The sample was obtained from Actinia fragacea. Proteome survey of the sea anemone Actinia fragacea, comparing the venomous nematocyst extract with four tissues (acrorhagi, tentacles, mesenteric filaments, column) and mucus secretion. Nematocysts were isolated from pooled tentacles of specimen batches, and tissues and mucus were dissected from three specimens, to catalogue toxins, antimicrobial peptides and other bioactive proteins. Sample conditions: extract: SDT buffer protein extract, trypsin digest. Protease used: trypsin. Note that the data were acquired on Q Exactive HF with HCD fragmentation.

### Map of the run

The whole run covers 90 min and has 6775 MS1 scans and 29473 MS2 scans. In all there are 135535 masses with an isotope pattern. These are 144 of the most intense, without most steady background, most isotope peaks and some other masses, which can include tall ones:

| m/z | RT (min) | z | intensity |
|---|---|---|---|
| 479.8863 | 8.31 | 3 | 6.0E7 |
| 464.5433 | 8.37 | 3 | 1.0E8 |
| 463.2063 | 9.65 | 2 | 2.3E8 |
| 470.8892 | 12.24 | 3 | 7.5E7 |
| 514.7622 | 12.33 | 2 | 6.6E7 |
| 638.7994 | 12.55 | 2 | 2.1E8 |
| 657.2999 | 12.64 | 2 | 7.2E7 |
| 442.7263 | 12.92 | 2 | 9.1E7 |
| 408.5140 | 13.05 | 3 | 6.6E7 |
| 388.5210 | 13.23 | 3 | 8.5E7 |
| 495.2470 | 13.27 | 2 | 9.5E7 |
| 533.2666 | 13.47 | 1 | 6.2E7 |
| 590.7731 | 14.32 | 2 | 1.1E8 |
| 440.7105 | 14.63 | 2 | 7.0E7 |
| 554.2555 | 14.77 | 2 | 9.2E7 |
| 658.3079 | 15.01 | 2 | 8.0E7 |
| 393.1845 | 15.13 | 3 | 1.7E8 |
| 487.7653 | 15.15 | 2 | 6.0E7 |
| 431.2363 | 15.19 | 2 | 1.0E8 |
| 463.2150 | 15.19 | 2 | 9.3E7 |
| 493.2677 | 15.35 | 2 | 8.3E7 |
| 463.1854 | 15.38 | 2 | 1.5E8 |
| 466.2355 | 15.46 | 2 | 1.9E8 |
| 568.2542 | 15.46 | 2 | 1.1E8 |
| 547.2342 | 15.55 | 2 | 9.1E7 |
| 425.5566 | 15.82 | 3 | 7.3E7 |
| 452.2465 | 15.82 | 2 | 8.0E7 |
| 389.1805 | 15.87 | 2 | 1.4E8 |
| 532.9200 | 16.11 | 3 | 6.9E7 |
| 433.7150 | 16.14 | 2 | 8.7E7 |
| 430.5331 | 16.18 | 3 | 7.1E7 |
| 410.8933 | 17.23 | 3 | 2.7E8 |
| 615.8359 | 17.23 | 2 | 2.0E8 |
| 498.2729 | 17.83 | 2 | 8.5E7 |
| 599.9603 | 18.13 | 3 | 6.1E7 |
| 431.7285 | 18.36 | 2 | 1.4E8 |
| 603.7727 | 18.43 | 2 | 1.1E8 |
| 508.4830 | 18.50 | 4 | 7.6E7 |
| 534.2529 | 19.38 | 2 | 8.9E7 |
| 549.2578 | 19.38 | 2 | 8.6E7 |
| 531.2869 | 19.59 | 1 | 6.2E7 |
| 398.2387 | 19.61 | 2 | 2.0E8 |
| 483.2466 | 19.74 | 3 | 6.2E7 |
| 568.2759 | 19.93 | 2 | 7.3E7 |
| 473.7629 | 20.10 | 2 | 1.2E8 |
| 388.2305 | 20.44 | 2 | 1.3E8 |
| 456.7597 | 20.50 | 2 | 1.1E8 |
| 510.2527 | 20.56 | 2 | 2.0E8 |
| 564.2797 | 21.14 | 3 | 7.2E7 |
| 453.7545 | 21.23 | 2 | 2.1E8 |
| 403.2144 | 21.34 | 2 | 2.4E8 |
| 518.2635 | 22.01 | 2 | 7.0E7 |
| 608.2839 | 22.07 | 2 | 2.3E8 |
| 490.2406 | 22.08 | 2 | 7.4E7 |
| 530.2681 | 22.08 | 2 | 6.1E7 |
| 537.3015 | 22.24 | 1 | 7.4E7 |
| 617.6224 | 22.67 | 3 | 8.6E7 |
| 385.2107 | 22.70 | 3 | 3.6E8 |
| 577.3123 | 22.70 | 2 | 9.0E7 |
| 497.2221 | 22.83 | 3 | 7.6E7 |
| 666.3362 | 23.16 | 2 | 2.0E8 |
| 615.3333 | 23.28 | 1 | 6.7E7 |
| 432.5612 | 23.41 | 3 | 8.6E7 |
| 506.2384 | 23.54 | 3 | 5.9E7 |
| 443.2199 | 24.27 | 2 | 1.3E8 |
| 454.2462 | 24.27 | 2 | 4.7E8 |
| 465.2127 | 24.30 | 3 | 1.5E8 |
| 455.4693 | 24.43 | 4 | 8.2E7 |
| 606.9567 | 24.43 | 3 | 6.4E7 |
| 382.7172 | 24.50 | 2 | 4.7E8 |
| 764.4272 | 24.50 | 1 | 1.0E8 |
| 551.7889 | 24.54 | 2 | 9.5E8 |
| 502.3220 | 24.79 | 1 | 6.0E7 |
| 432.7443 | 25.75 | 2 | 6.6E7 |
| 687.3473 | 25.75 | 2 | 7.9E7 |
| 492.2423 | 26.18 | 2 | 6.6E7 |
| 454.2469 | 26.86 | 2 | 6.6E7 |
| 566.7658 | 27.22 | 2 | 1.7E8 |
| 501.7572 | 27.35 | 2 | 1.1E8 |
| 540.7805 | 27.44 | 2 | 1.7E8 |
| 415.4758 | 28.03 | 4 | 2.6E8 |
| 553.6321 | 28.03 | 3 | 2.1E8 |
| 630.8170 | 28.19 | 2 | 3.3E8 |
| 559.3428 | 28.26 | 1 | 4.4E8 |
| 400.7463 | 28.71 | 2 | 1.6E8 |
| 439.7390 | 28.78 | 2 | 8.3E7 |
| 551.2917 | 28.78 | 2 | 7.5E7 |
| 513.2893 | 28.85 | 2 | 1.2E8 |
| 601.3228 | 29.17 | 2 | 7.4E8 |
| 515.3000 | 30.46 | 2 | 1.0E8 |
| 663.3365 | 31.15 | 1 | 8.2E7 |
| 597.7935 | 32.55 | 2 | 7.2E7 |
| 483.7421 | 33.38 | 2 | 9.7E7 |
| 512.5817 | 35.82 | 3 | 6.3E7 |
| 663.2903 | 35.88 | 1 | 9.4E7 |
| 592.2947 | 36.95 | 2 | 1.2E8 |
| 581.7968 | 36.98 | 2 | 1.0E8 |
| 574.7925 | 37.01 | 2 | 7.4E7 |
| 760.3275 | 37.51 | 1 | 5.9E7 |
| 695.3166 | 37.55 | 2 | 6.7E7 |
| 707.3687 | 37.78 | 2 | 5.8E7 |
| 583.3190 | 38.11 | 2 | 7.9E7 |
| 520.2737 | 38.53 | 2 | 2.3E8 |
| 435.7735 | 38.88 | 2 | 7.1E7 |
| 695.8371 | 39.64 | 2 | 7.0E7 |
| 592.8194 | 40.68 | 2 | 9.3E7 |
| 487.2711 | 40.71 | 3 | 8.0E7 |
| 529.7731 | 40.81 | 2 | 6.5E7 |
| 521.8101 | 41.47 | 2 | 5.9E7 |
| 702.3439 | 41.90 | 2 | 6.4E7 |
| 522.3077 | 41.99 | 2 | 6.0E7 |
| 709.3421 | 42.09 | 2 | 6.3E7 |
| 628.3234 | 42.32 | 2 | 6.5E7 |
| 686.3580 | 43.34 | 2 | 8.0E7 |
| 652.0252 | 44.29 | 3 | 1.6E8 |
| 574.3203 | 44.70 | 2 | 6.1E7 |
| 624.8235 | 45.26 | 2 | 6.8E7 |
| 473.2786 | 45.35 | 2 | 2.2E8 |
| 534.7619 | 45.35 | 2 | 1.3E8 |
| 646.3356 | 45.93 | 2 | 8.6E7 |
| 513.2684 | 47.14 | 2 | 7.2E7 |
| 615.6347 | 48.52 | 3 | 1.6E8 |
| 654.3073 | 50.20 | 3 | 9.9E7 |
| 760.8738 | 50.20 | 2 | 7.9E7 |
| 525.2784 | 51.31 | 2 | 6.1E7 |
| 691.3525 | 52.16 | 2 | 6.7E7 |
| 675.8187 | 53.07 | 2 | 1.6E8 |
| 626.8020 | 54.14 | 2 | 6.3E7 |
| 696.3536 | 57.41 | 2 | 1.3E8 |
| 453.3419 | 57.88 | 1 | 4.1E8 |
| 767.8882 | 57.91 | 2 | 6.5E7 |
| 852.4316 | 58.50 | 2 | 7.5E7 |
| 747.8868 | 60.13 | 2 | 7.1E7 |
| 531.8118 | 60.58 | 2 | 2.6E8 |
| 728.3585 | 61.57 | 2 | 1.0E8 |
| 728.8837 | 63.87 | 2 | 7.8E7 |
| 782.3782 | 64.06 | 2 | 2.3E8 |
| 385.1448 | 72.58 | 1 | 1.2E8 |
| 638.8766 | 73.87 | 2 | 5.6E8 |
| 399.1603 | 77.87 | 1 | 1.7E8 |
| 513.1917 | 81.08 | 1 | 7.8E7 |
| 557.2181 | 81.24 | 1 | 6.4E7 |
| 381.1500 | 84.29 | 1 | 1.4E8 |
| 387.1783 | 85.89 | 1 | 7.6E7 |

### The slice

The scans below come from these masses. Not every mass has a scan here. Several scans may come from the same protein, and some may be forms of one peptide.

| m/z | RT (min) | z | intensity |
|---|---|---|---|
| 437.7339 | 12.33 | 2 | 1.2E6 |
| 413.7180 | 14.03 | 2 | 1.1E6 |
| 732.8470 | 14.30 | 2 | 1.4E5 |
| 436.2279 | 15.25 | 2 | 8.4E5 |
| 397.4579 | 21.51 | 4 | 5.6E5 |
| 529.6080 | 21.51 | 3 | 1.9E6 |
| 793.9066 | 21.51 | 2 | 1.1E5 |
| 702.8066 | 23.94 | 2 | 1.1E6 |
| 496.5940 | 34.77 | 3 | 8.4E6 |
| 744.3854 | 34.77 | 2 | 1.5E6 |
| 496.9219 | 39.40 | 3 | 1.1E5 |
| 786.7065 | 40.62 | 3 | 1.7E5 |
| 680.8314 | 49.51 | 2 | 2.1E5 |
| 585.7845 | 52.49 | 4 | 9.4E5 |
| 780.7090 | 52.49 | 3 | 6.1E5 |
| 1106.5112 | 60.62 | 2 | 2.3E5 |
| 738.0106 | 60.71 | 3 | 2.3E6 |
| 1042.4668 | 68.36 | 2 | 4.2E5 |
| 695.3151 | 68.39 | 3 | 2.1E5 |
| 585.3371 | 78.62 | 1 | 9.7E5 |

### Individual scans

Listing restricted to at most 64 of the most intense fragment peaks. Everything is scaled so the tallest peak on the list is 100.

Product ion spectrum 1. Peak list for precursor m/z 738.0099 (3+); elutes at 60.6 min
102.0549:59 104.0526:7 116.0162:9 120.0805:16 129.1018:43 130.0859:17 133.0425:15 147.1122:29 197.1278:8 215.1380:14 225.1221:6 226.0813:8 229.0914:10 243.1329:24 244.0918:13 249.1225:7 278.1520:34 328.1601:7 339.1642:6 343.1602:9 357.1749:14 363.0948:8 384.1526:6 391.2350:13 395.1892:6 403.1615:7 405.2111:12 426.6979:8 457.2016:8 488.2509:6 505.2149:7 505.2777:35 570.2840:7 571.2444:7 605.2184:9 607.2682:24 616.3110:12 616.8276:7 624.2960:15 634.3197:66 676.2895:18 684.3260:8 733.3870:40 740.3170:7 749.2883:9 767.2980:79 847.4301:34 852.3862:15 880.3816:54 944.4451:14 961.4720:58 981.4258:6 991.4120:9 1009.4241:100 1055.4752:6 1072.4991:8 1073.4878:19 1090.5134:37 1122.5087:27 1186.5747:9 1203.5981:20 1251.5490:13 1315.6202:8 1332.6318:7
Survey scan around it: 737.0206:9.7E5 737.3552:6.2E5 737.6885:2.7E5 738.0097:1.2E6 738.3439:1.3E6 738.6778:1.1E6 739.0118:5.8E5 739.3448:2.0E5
Shortlist:
1) KFESDC[+57.0215]IELENNVENLMK - 0.99
Fragment matches: [(102.05, "E immonium"), (104.05, "M immonium"), (120.08, "F immonium"), (129.10, "y1-H2O"), (130.09, "y1-NH3"), (133.04, "C(cam) immonium"), (147.11, "y1"), (215.14, "int(IE-CO)"), (225.12, "int(IE-H2O)"), (226.08, "int(EN-H2O)"), (229.09, "int(NN)"), (243.13, "int(IE)"), (244.09, "int(EN)"), (278.15, "y2"), (328.16, "int(NNV)"), (339.16, "int(LEN-H2O)"), (343.16, "int(NVE)"), (357.17, "int(LEN)"), (363.09, "int(SDC[+57.0215])"), (384.15, "b6^2"), (391.24, "y3"), (403.16, "int(C[+57.0215]IE)"), (405.21, "b3"), (457.20, "int(ENNV)"), (488.25, "y4-NH3"), (505.21, "b8^2"), (505.28, "y4"), (607.27, "b5"), (616.31, "y5-H2O"), (634.32, "y5"), (733.39, "y6"), (740.32, "b12^2"), (749.29, "b6-H2O"), (767.30, "b6"), (847.43, "y7"), (852.39, "y14-NH3^2"), (880.38, "b7"), (944.45, "y8-NH3"), (961.47, "y8"), (981.43, "a8"), (991.41, "b8-H2O"), (1009.42, "b8"), (1072.50, "y9-H2O"), (1073.49, "y9-NH3"), (1090.51, "y9"), (1122.51, "b9"), (1186.57, "y10-NH3"), (1203.60, "y10"), (1251.55, "b10"), (1315.62, "y11-NH3"), (1332.63, "y11")]

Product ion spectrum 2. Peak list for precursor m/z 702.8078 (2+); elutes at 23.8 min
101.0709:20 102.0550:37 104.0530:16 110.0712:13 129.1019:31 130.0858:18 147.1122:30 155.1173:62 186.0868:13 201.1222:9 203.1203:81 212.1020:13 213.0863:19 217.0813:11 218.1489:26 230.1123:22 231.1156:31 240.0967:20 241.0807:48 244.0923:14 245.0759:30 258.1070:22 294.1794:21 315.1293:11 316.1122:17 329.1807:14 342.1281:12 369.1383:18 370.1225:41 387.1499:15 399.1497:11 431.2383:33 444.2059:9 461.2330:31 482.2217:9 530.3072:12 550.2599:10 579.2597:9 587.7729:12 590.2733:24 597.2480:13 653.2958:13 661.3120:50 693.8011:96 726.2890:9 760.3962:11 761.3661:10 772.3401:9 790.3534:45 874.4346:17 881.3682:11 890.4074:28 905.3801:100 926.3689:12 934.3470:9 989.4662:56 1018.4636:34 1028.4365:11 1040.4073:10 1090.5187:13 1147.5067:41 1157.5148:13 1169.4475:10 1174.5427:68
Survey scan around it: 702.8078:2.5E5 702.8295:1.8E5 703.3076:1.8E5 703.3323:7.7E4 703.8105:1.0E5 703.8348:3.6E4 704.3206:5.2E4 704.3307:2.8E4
Shortlist:
1) QEELDEAENEAK - 0.99
Fragment matches: [(101.07, "a1"), (102.06, "E immonium"), (129.10, "y1-H2O"), (130.09, "y1-NH3"), (147.11, "y1"), (201.12, "y2-NH3"), (217.08, "int(DE-CO)"), (218.15, "y2"), (230.11, "a2"), (240.10, "b2-H2O"), (241.08, "b2-NH3"), (244.09, "int(EN)"), (245.08, "int(DE)"), (258.11, "b2"), (315.13, "int(AEN)"), (316.11, "int(DEA)"), (329.18, "y3-H2O"), (369.14, "b3-H2O"), (370.12, "b3-NH3"), (387.15, "b3"), (444.21, "y4-NH3"), (461.23, "y4"), (482.22, "b4-H2O"), (590.27, "y5"), (597.25, "b5-H2O"), (661.31, "y6"), (693.80, "p-H2O^2"), (726.29, "b6-H2O"), (772.34, "y7-H2O"), (790.35, "y7"), (905.38, "y8"), (926.37, "b8-H2O"), (1018.46, "y9"), (1040.41, "b9-H2O"), (1147.51, "y10"), (1169.45, "b10-H2O")]

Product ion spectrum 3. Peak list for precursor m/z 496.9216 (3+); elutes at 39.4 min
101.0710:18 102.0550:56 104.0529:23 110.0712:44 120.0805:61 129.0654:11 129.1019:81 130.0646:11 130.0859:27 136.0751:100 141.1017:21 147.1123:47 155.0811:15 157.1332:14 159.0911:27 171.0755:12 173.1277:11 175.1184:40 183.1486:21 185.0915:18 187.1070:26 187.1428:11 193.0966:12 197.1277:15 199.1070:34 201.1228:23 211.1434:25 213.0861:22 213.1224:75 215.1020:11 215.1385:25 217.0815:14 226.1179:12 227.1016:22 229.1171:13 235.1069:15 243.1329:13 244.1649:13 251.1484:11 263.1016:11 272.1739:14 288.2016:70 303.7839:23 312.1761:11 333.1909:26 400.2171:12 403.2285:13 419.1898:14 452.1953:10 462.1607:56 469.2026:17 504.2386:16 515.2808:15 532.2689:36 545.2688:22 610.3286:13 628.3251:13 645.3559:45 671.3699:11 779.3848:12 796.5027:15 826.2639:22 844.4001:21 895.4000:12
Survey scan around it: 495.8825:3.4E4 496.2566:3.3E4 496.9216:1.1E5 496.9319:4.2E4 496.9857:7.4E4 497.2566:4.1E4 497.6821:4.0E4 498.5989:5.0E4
Shortlist:
1) KAAELN[+0.9840]SELEDLR - 0.98
Fragment matches: [(102.06, "E immonium"), (175.12, "y1"), (288.20, "y2"), (400.22, "b4"), (403.23, "y3"), (532.27, "y4"), (545.27, "y9^2"), (628.33, "b6"), (645.36, "y5"), (844.40, "b8")]

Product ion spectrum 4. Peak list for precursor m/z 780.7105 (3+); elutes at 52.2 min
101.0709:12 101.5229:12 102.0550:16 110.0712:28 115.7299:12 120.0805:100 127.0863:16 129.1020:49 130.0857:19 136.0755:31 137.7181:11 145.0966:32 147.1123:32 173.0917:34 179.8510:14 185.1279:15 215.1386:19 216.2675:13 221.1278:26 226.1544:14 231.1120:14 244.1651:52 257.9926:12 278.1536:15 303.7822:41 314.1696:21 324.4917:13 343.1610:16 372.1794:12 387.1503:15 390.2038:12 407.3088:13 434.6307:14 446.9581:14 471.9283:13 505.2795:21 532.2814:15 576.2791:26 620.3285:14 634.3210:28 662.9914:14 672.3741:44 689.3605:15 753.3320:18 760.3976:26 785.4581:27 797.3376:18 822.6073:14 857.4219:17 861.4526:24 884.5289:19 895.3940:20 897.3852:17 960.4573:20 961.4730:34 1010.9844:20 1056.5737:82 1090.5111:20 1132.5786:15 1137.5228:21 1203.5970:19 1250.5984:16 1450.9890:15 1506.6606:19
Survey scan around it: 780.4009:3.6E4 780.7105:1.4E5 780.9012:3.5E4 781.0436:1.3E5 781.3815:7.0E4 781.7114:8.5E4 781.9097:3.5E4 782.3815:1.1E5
Against scan 1, the neutral mass is about 128.10 Da heavier. Recurring here: scan 1's y1, y2, y4, y5, y8, y9 and y10. Shifted by that mass: that scan's b6 to 895.39 (b7 here), b8 to 1137.52 (b9 here), b9 to 1250.60 (b10 here).
Shortlist:
1) KKFESDC[+57.0215]IELENNVENLMK - 0.99
Fragment matches: [(102.06, "E immonium"), (120.08, "F immonium"), (129.10, "b2^2"), (130.09, "y1-NH3"), (147.11, "y1"), (278.15, "y2"), (343.16, "int(NVE)"), (505.28, "y4"), (634.32, "y5"), (895.39, "b7"), (961.47, "y8"), (1090.51, "y9"), (1137.52, "b9"), (1203.60, "y10"), (1250.60, "b10")]

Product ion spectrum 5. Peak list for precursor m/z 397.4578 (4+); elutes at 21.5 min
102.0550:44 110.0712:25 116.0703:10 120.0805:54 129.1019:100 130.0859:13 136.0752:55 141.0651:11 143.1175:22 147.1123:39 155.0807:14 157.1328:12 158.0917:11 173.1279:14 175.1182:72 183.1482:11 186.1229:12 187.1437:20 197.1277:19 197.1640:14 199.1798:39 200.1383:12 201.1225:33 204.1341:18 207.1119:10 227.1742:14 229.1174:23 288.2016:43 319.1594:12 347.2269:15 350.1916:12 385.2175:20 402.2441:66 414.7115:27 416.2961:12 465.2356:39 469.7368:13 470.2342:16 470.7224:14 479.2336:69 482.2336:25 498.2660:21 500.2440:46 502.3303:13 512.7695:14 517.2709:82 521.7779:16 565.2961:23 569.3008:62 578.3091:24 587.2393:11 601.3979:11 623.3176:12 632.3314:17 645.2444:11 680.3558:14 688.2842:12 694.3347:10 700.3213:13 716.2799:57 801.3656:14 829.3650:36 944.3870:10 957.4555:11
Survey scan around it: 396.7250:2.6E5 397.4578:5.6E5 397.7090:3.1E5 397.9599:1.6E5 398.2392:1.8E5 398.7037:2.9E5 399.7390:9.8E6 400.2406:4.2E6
Shortlist:
1) KLADRDEEIDNLR - 0.99
Fragment matches: [(102.06, "E immonium"), (158.09, "y1-NH3"), (175.12, "y1"), (288.20, "y2"), (350.19, "b6^2"), (385.22, "y3-NH3"), (402.24, "y3"), (414.71, "b7^2"), (470.72, "b8-NH3^2"), (479.23, "b8^2"), (500.24, "y4-NH3"), (517.27, "y4"), (957.46, "b8")]

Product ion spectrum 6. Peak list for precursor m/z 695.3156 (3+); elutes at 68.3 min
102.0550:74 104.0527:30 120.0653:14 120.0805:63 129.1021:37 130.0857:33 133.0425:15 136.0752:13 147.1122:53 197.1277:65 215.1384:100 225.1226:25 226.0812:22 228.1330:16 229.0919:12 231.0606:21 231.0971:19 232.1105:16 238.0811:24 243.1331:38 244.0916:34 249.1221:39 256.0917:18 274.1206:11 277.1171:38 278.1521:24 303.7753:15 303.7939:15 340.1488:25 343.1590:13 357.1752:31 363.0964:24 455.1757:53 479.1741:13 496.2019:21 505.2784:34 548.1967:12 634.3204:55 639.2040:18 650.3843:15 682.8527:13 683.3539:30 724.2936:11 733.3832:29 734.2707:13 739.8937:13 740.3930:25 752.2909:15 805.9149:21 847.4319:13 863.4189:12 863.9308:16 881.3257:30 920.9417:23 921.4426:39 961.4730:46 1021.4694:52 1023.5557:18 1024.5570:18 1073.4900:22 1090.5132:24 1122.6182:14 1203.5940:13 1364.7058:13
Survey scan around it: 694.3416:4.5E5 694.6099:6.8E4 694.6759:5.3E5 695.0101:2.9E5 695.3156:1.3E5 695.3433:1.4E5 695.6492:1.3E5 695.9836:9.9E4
Compared with scan 1, this peptide measures about 128.08 Da lighter. Recurring here: that scan's y2, y4, y5, y6, y7, y8, y9 and y10. Shifted by that mass: scan 1's b5 to 479.17 (b4 here), b6 to 639.20 (b5 here), b7 to 752.29 (b6 here), b8 to 881.33 (b7 here).
Shortlist:
1) FESDC[+57.0215]IELENNVENLMK - 0.99
Fragment matches: [(102.06, "E immonium"), (104.05, "M immonium"), (120.08, "F immonium"), (129.10, "y1-H2O"), (130.09, "y1-NH3"), (133.04, "C(cam) immonium"), (147.11, "y1"), (249.12, "a2"), (277.12, "b2"), (278.15, "y2"), (343.16, "int(NVE)"), (357.18, "int(LEN)"), (363.10, "int(SDC[+57.0215])"), (479.17, "b4"), (505.28, "y4"), (634.32, "y5"), (639.20, "b5"), (724.29, "a6"), (733.38, "y6"), (734.27, "b6-H2O"), (752.29, "b6"), (847.43, "y7"), (881.33, "b7"), (961.47, "y8"), (1073.49, "y9-NH3"), (1090.51, "y9"), (1203.59, "y10")]

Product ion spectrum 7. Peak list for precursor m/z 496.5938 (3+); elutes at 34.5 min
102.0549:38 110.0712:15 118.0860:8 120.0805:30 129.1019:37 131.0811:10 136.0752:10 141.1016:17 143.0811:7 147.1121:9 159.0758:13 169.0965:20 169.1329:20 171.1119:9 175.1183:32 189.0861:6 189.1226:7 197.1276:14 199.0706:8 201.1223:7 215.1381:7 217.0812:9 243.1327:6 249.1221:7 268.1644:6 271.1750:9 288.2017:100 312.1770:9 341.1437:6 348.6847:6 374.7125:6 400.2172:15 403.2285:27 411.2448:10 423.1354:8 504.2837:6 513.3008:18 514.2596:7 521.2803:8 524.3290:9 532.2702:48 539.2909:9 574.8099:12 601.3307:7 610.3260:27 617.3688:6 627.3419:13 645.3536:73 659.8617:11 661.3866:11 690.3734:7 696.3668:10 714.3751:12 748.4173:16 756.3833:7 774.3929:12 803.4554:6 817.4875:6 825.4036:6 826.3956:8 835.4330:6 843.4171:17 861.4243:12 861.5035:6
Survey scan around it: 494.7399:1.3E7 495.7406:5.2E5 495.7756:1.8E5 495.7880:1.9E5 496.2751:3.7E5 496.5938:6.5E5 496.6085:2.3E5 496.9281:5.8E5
Against scan 3, this peptide measures about 0.98 Da lighter. Shared peaks include scan 3's b4, y1, y2, y3, y4 and y5. Moved by the same mass: scan 3's b6 to 627.34, b8 to 843.42.
Shortlist:
1) KAAELNSELEDLR - 0.99
Fragment matches: [(102.05, "E immonium"), (143.08, "int(AA)"), (175.12, "y1"), (189.09, "int(SE-CO)"), (199.07, "int(SE-H2O)"), (215.14, "int(EL-CO)"), (217.08, "int(SE)"), (243.13, "int(EL)"), (271.18, "b3"), (288.20, "y2"), (348.68, "b7-H2O^2"), (400.22, "b4"), (403.23, "y3"), (513.30, "b5"), (514.26, "y4-H2O"), (532.27, "y4"), (627.34, "b6"), (645.35, "y5"), (696.37, "b7-H2O"), (714.38, "b7"), (756.38, "y6-H2O"), (774.39, "y6"), (825.40, "b8-H2O"), (826.40, "b8-NH3"), (843.42, "b8"), (861.42, "y7")]

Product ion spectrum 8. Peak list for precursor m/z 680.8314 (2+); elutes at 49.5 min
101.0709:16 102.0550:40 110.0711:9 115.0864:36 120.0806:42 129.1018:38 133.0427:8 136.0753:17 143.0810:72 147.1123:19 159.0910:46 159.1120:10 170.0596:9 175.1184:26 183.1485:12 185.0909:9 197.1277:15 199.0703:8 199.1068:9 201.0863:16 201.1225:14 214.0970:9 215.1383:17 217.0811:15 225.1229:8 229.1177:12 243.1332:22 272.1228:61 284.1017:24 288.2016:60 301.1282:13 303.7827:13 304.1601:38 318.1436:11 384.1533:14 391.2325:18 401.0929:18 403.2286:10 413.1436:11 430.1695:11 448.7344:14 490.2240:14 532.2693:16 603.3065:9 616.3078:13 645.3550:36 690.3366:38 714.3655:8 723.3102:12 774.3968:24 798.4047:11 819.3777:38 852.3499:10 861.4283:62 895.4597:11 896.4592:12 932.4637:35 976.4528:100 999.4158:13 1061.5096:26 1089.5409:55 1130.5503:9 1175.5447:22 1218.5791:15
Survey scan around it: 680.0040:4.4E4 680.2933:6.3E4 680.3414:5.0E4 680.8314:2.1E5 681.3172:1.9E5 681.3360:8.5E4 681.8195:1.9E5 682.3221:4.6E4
Relative to scan 3, this peptide measures about 128.09 Da lighter. Recurring here: that scan's y1, y2, y3, y4 and y5. Moved by the same mass: that scan's b4 to 272.12 (b3 here).
Shortlist:
1) AAELN[+0.9840]SELEDLR - 0.99
Fragment matches: [(102.06, "E immonium"), (115.09, "a2"), (143.08, "b2"), (175.12, "y1"), (272.12, "b3"), (288.20, "y2"), (403.23, "y3"), (532.27, "y4"), (645.36, "y5"), (774.40, "y6"), (861.43, "y7"), (976.45, "y8"), (1089.54, "y9"), (1218.58, "y10")]

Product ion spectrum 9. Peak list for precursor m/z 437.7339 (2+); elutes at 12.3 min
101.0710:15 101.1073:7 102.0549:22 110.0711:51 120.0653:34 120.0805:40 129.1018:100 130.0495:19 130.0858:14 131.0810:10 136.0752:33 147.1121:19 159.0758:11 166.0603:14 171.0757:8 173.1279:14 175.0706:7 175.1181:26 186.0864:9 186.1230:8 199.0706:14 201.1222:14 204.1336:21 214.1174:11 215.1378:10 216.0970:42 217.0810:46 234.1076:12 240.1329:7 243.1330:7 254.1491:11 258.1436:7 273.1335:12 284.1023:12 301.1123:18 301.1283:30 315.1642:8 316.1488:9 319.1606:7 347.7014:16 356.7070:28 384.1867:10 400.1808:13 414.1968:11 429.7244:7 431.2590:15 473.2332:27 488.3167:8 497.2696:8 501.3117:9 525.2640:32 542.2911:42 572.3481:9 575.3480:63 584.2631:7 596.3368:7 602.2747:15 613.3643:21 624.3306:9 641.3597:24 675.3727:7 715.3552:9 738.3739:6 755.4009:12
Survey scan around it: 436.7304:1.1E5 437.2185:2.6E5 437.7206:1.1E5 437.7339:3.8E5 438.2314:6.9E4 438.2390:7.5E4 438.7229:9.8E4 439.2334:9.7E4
Shortlist:
1) KLDGQVNT - 0.45
Fragment matches: [(101.07, "Q immonium"), (101.11, "a1"), (102.05, "y1-H2O"), (120.07, "y1"), (216.10, "y2-H2O"), (217.08, "y2-NH3"), (234.11, "y2"), (301.11, "int(DGQ)"), (315.16, "y3-H2O"), (316.15, "y3-NH3"), (400.18, "int(DGQV)"), (414.20, "int(LDGQ)"), (525.26, "b5-NH3"), (542.29, "b5"), (613.36, "a6"), (624.33, "b6-NH3"), (641.36, "b6"), (738.37, "b7-NH3"), (755.40, "b7")]

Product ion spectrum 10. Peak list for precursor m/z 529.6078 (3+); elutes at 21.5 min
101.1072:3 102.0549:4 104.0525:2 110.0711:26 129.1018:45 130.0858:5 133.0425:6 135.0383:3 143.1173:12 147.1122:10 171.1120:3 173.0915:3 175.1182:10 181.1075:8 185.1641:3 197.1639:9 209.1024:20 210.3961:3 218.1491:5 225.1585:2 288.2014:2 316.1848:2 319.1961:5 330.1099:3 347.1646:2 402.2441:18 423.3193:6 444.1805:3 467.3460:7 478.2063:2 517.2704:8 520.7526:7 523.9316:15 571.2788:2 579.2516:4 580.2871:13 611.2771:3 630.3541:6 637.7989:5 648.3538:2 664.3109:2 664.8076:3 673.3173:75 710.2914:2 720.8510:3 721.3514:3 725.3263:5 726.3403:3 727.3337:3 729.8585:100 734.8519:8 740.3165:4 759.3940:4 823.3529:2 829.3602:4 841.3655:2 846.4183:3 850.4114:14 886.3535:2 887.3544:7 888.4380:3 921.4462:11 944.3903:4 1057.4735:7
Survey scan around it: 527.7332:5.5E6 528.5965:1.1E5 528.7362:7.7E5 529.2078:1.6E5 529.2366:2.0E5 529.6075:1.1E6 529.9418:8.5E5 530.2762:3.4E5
Same neutral mass as scan 5, at another charge and at about the same time. The peaks in common include that scan's y1, y2, y3 and y4.
Shortlist:
1) KLADRDEEIDNLR - 0.99
Fragment matches: [(101.11, "a1"), (102.05, "E immonium"), (175.12, "y1"), (225.16, "b2-NH3"), (288.20, "y2"), (402.24, "y3"), (517.27, "y4"), (523.93, "p-NH3^3"), (571.28, "y9-H2O^2"), (580.29, "y9^2"), (630.35, "y5"), (637.80, "y10^2"), (664.31, "y11-H2O^2"), (664.81, "y11-NH3^2"), (673.32, "y11^2"), (720.85, "y12-H2O^2"), (721.35, "y12-NH3^2"), (729.86, "y12^2"), (759.39, "y6"), (888.44, "y7")]

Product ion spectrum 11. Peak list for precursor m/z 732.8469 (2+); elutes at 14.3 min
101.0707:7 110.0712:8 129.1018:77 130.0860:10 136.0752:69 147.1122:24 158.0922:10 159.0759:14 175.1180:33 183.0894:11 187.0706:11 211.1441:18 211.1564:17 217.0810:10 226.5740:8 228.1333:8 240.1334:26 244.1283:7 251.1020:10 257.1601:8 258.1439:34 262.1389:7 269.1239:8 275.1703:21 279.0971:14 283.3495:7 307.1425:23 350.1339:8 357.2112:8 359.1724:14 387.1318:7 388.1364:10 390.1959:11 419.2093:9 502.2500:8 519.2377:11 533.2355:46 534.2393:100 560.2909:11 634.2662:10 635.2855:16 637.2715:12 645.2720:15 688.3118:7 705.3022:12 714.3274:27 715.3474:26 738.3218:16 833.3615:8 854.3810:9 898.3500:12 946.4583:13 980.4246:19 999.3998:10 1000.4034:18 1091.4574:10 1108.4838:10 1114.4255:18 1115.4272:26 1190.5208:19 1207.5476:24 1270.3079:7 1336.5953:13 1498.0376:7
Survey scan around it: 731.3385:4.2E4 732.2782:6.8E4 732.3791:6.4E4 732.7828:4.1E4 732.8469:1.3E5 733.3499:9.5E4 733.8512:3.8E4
Shortlist:
1) KEVQFQADEDQK - 0.99
Fragment matches: [(101.07, "Q immonium"), (129.10, "y1-H2O"), (130.09, "y1-NH3"), (147.11, "y1"), (240.13, "b2-H2O"), (257.16, "y2-H2O"), (258.14, "b2"), (275.17, "y2"), (357.21, "b3"), (390.20, "y3"), (519.24, "y4"), (634.27, "y5"), (705.30, "y6"), (833.36, "y7"), (946.46, "b8"), (980.42, "y8"), (1091.46, "y9-NH3"), (1108.48, "y9"), (1190.52, "b10"), (1207.55, "y10"), (1336.60, "y11")]

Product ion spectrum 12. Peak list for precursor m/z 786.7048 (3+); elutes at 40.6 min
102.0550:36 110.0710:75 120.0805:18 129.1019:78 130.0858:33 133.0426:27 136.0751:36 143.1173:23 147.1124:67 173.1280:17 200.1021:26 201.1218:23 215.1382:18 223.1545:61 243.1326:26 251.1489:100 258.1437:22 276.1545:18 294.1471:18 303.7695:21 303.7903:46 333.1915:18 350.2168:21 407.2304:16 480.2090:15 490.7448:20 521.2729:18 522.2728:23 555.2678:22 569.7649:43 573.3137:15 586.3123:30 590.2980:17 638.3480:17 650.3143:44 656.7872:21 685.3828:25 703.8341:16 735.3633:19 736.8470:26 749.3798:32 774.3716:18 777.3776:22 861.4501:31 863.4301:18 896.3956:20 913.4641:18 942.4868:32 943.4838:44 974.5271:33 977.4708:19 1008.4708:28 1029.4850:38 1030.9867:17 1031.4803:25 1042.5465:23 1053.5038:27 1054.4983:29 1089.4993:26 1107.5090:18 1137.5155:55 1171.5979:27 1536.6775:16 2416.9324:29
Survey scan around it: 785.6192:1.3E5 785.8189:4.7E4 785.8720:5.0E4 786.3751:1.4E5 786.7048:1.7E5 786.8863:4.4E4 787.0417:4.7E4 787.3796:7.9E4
Shortlist:
1) KKFESDC[+57.0215]IELEN[+0.9840]NVENLM[+15.9949]K isolated at M+1 - 0.75
2) KKFESDC[+57.0215]IELENNVENLM[+15.9949]K isolated at M+2 - 0.10
Fragment matches for the first candidate: [(102.06, "E immonium"), (120.08, "F immonium"), (129.10, "b2^2"), (130.09, "y1-NH3"), (133.04, "C(cam) immonium"), (147.11, "y1"), (294.15, "y2"), (407.23, "y3"), (521.27, "y4"), (522.27, "y4 M+1"), (650.31, "y5"), (685.38, "y6-CH4SO"), (735.36, "b6"), (749.38, "y6"), (863.43, "y7"), (1008.47, "b8"), (1137.52, "b9")]

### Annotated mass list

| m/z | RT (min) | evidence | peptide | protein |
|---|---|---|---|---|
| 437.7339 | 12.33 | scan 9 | KLDGQVNT (only a guess) | Myosin heavy chain, striated muscle-like isoform X1 (A0A6P8IE54), if the peptide is right |
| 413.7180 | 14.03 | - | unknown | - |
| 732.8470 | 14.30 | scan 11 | KEVQFQADEDQK | Myosin heavy chain, striated muscle-like isoform X1 (A0A6P8IE54) |
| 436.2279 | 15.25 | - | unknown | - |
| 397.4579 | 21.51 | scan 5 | KLADRDEEIDNLR | Myosin heavy chain, striated muscle-like isoform X1 (A0A6P8IE54) |
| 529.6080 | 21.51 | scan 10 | KLADRDEEIDNLR | Myosin heavy chain, striated muscle-like isoform X1 (A0A6P8IE54) |
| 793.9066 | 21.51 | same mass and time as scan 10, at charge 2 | KLADRDEEIDNLR | Myosin heavy chain, striated muscle-like isoform X1 (A0A6P8IE54) |
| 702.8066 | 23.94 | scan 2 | QEELDEAENEAK | Myosin heavy chain, striated muscle-like isoform X1 (A0A6P8IE54) |
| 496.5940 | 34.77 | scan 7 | KAAELNSELEDLR | Myosin heavy chain, striated muscle-like isoform X1 (A0A6P8IE54) |
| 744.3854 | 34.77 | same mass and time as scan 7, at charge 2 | KAAELNSELEDLR | Myosin heavy chain, striated muscle-like isoform X1 (A0A6P8IE54) |
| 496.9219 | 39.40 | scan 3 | KAAELN[+0.9840]SELEDLR | Myosin heavy chain, striated muscle-like isoform X1 (A0A6P8IE54) |
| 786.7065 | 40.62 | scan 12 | KKFESDC[+57.0215]IELEN[+0.9840]NVENLM[+15.9949]K isolated at M+1 (uncertain) | Myosin heavy chain, striated muscle-like isoform X1 (A0A6P8IE54) |
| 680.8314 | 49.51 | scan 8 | AAELN[+0.9840]SELEDLR | Myosin heavy chain, striated muscle-like isoform X1 (A0A6P8IE54) |
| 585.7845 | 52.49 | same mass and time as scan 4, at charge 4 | KKFESDC[+57.0215]IELENNVENLMK | Myosin heavy chain, striated muscle-like isoform X1 (A0A6P8IE54) |
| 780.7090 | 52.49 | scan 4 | KKFESDC[+57.0215]IELENNVENLMK | Myosin heavy chain, striated muscle-like isoform X1 (A0A6P8IE54) |
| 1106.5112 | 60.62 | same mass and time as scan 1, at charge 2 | KFESDC[+57.0215]IELENNVENLMK | Myosin heavy chain, striated muscle-like isoform X1 (A0A6P8IE54) |
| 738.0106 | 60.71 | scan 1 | KFESDC[+57.0215]IELENNVENLMK | Myosin heavy chain, striated muscle-like isoform X1 (A0A6P8IE54) |
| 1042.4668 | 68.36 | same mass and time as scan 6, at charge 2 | FESDC[+57.0215]IELENNVENLMK | Myosin heavy chain, striated muscle-like isoform X1 (A0A6P8IE54) |
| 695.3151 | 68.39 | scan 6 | FESDC[+57.0215]IELENNVENLMK | Myosin heavy chain, striated muscle-like isoform X1 (A0A6P8IE54) |
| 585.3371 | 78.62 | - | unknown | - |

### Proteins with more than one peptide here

- Scans 1, 2, 3, 4, 5, 6, 7, 8, 10, 11 and 12: 8 peptides of Myosin heavy chain, striated muscle-like isoform X1 (LOC116299520, A0A6P8IE54, Actinia tenebrosa). These scans cover residues 1565-1577, 1606-1624, 1667-1679, 1728-1739 and 1838-1849 of its 1948 residues. Scan 9 may belong here too.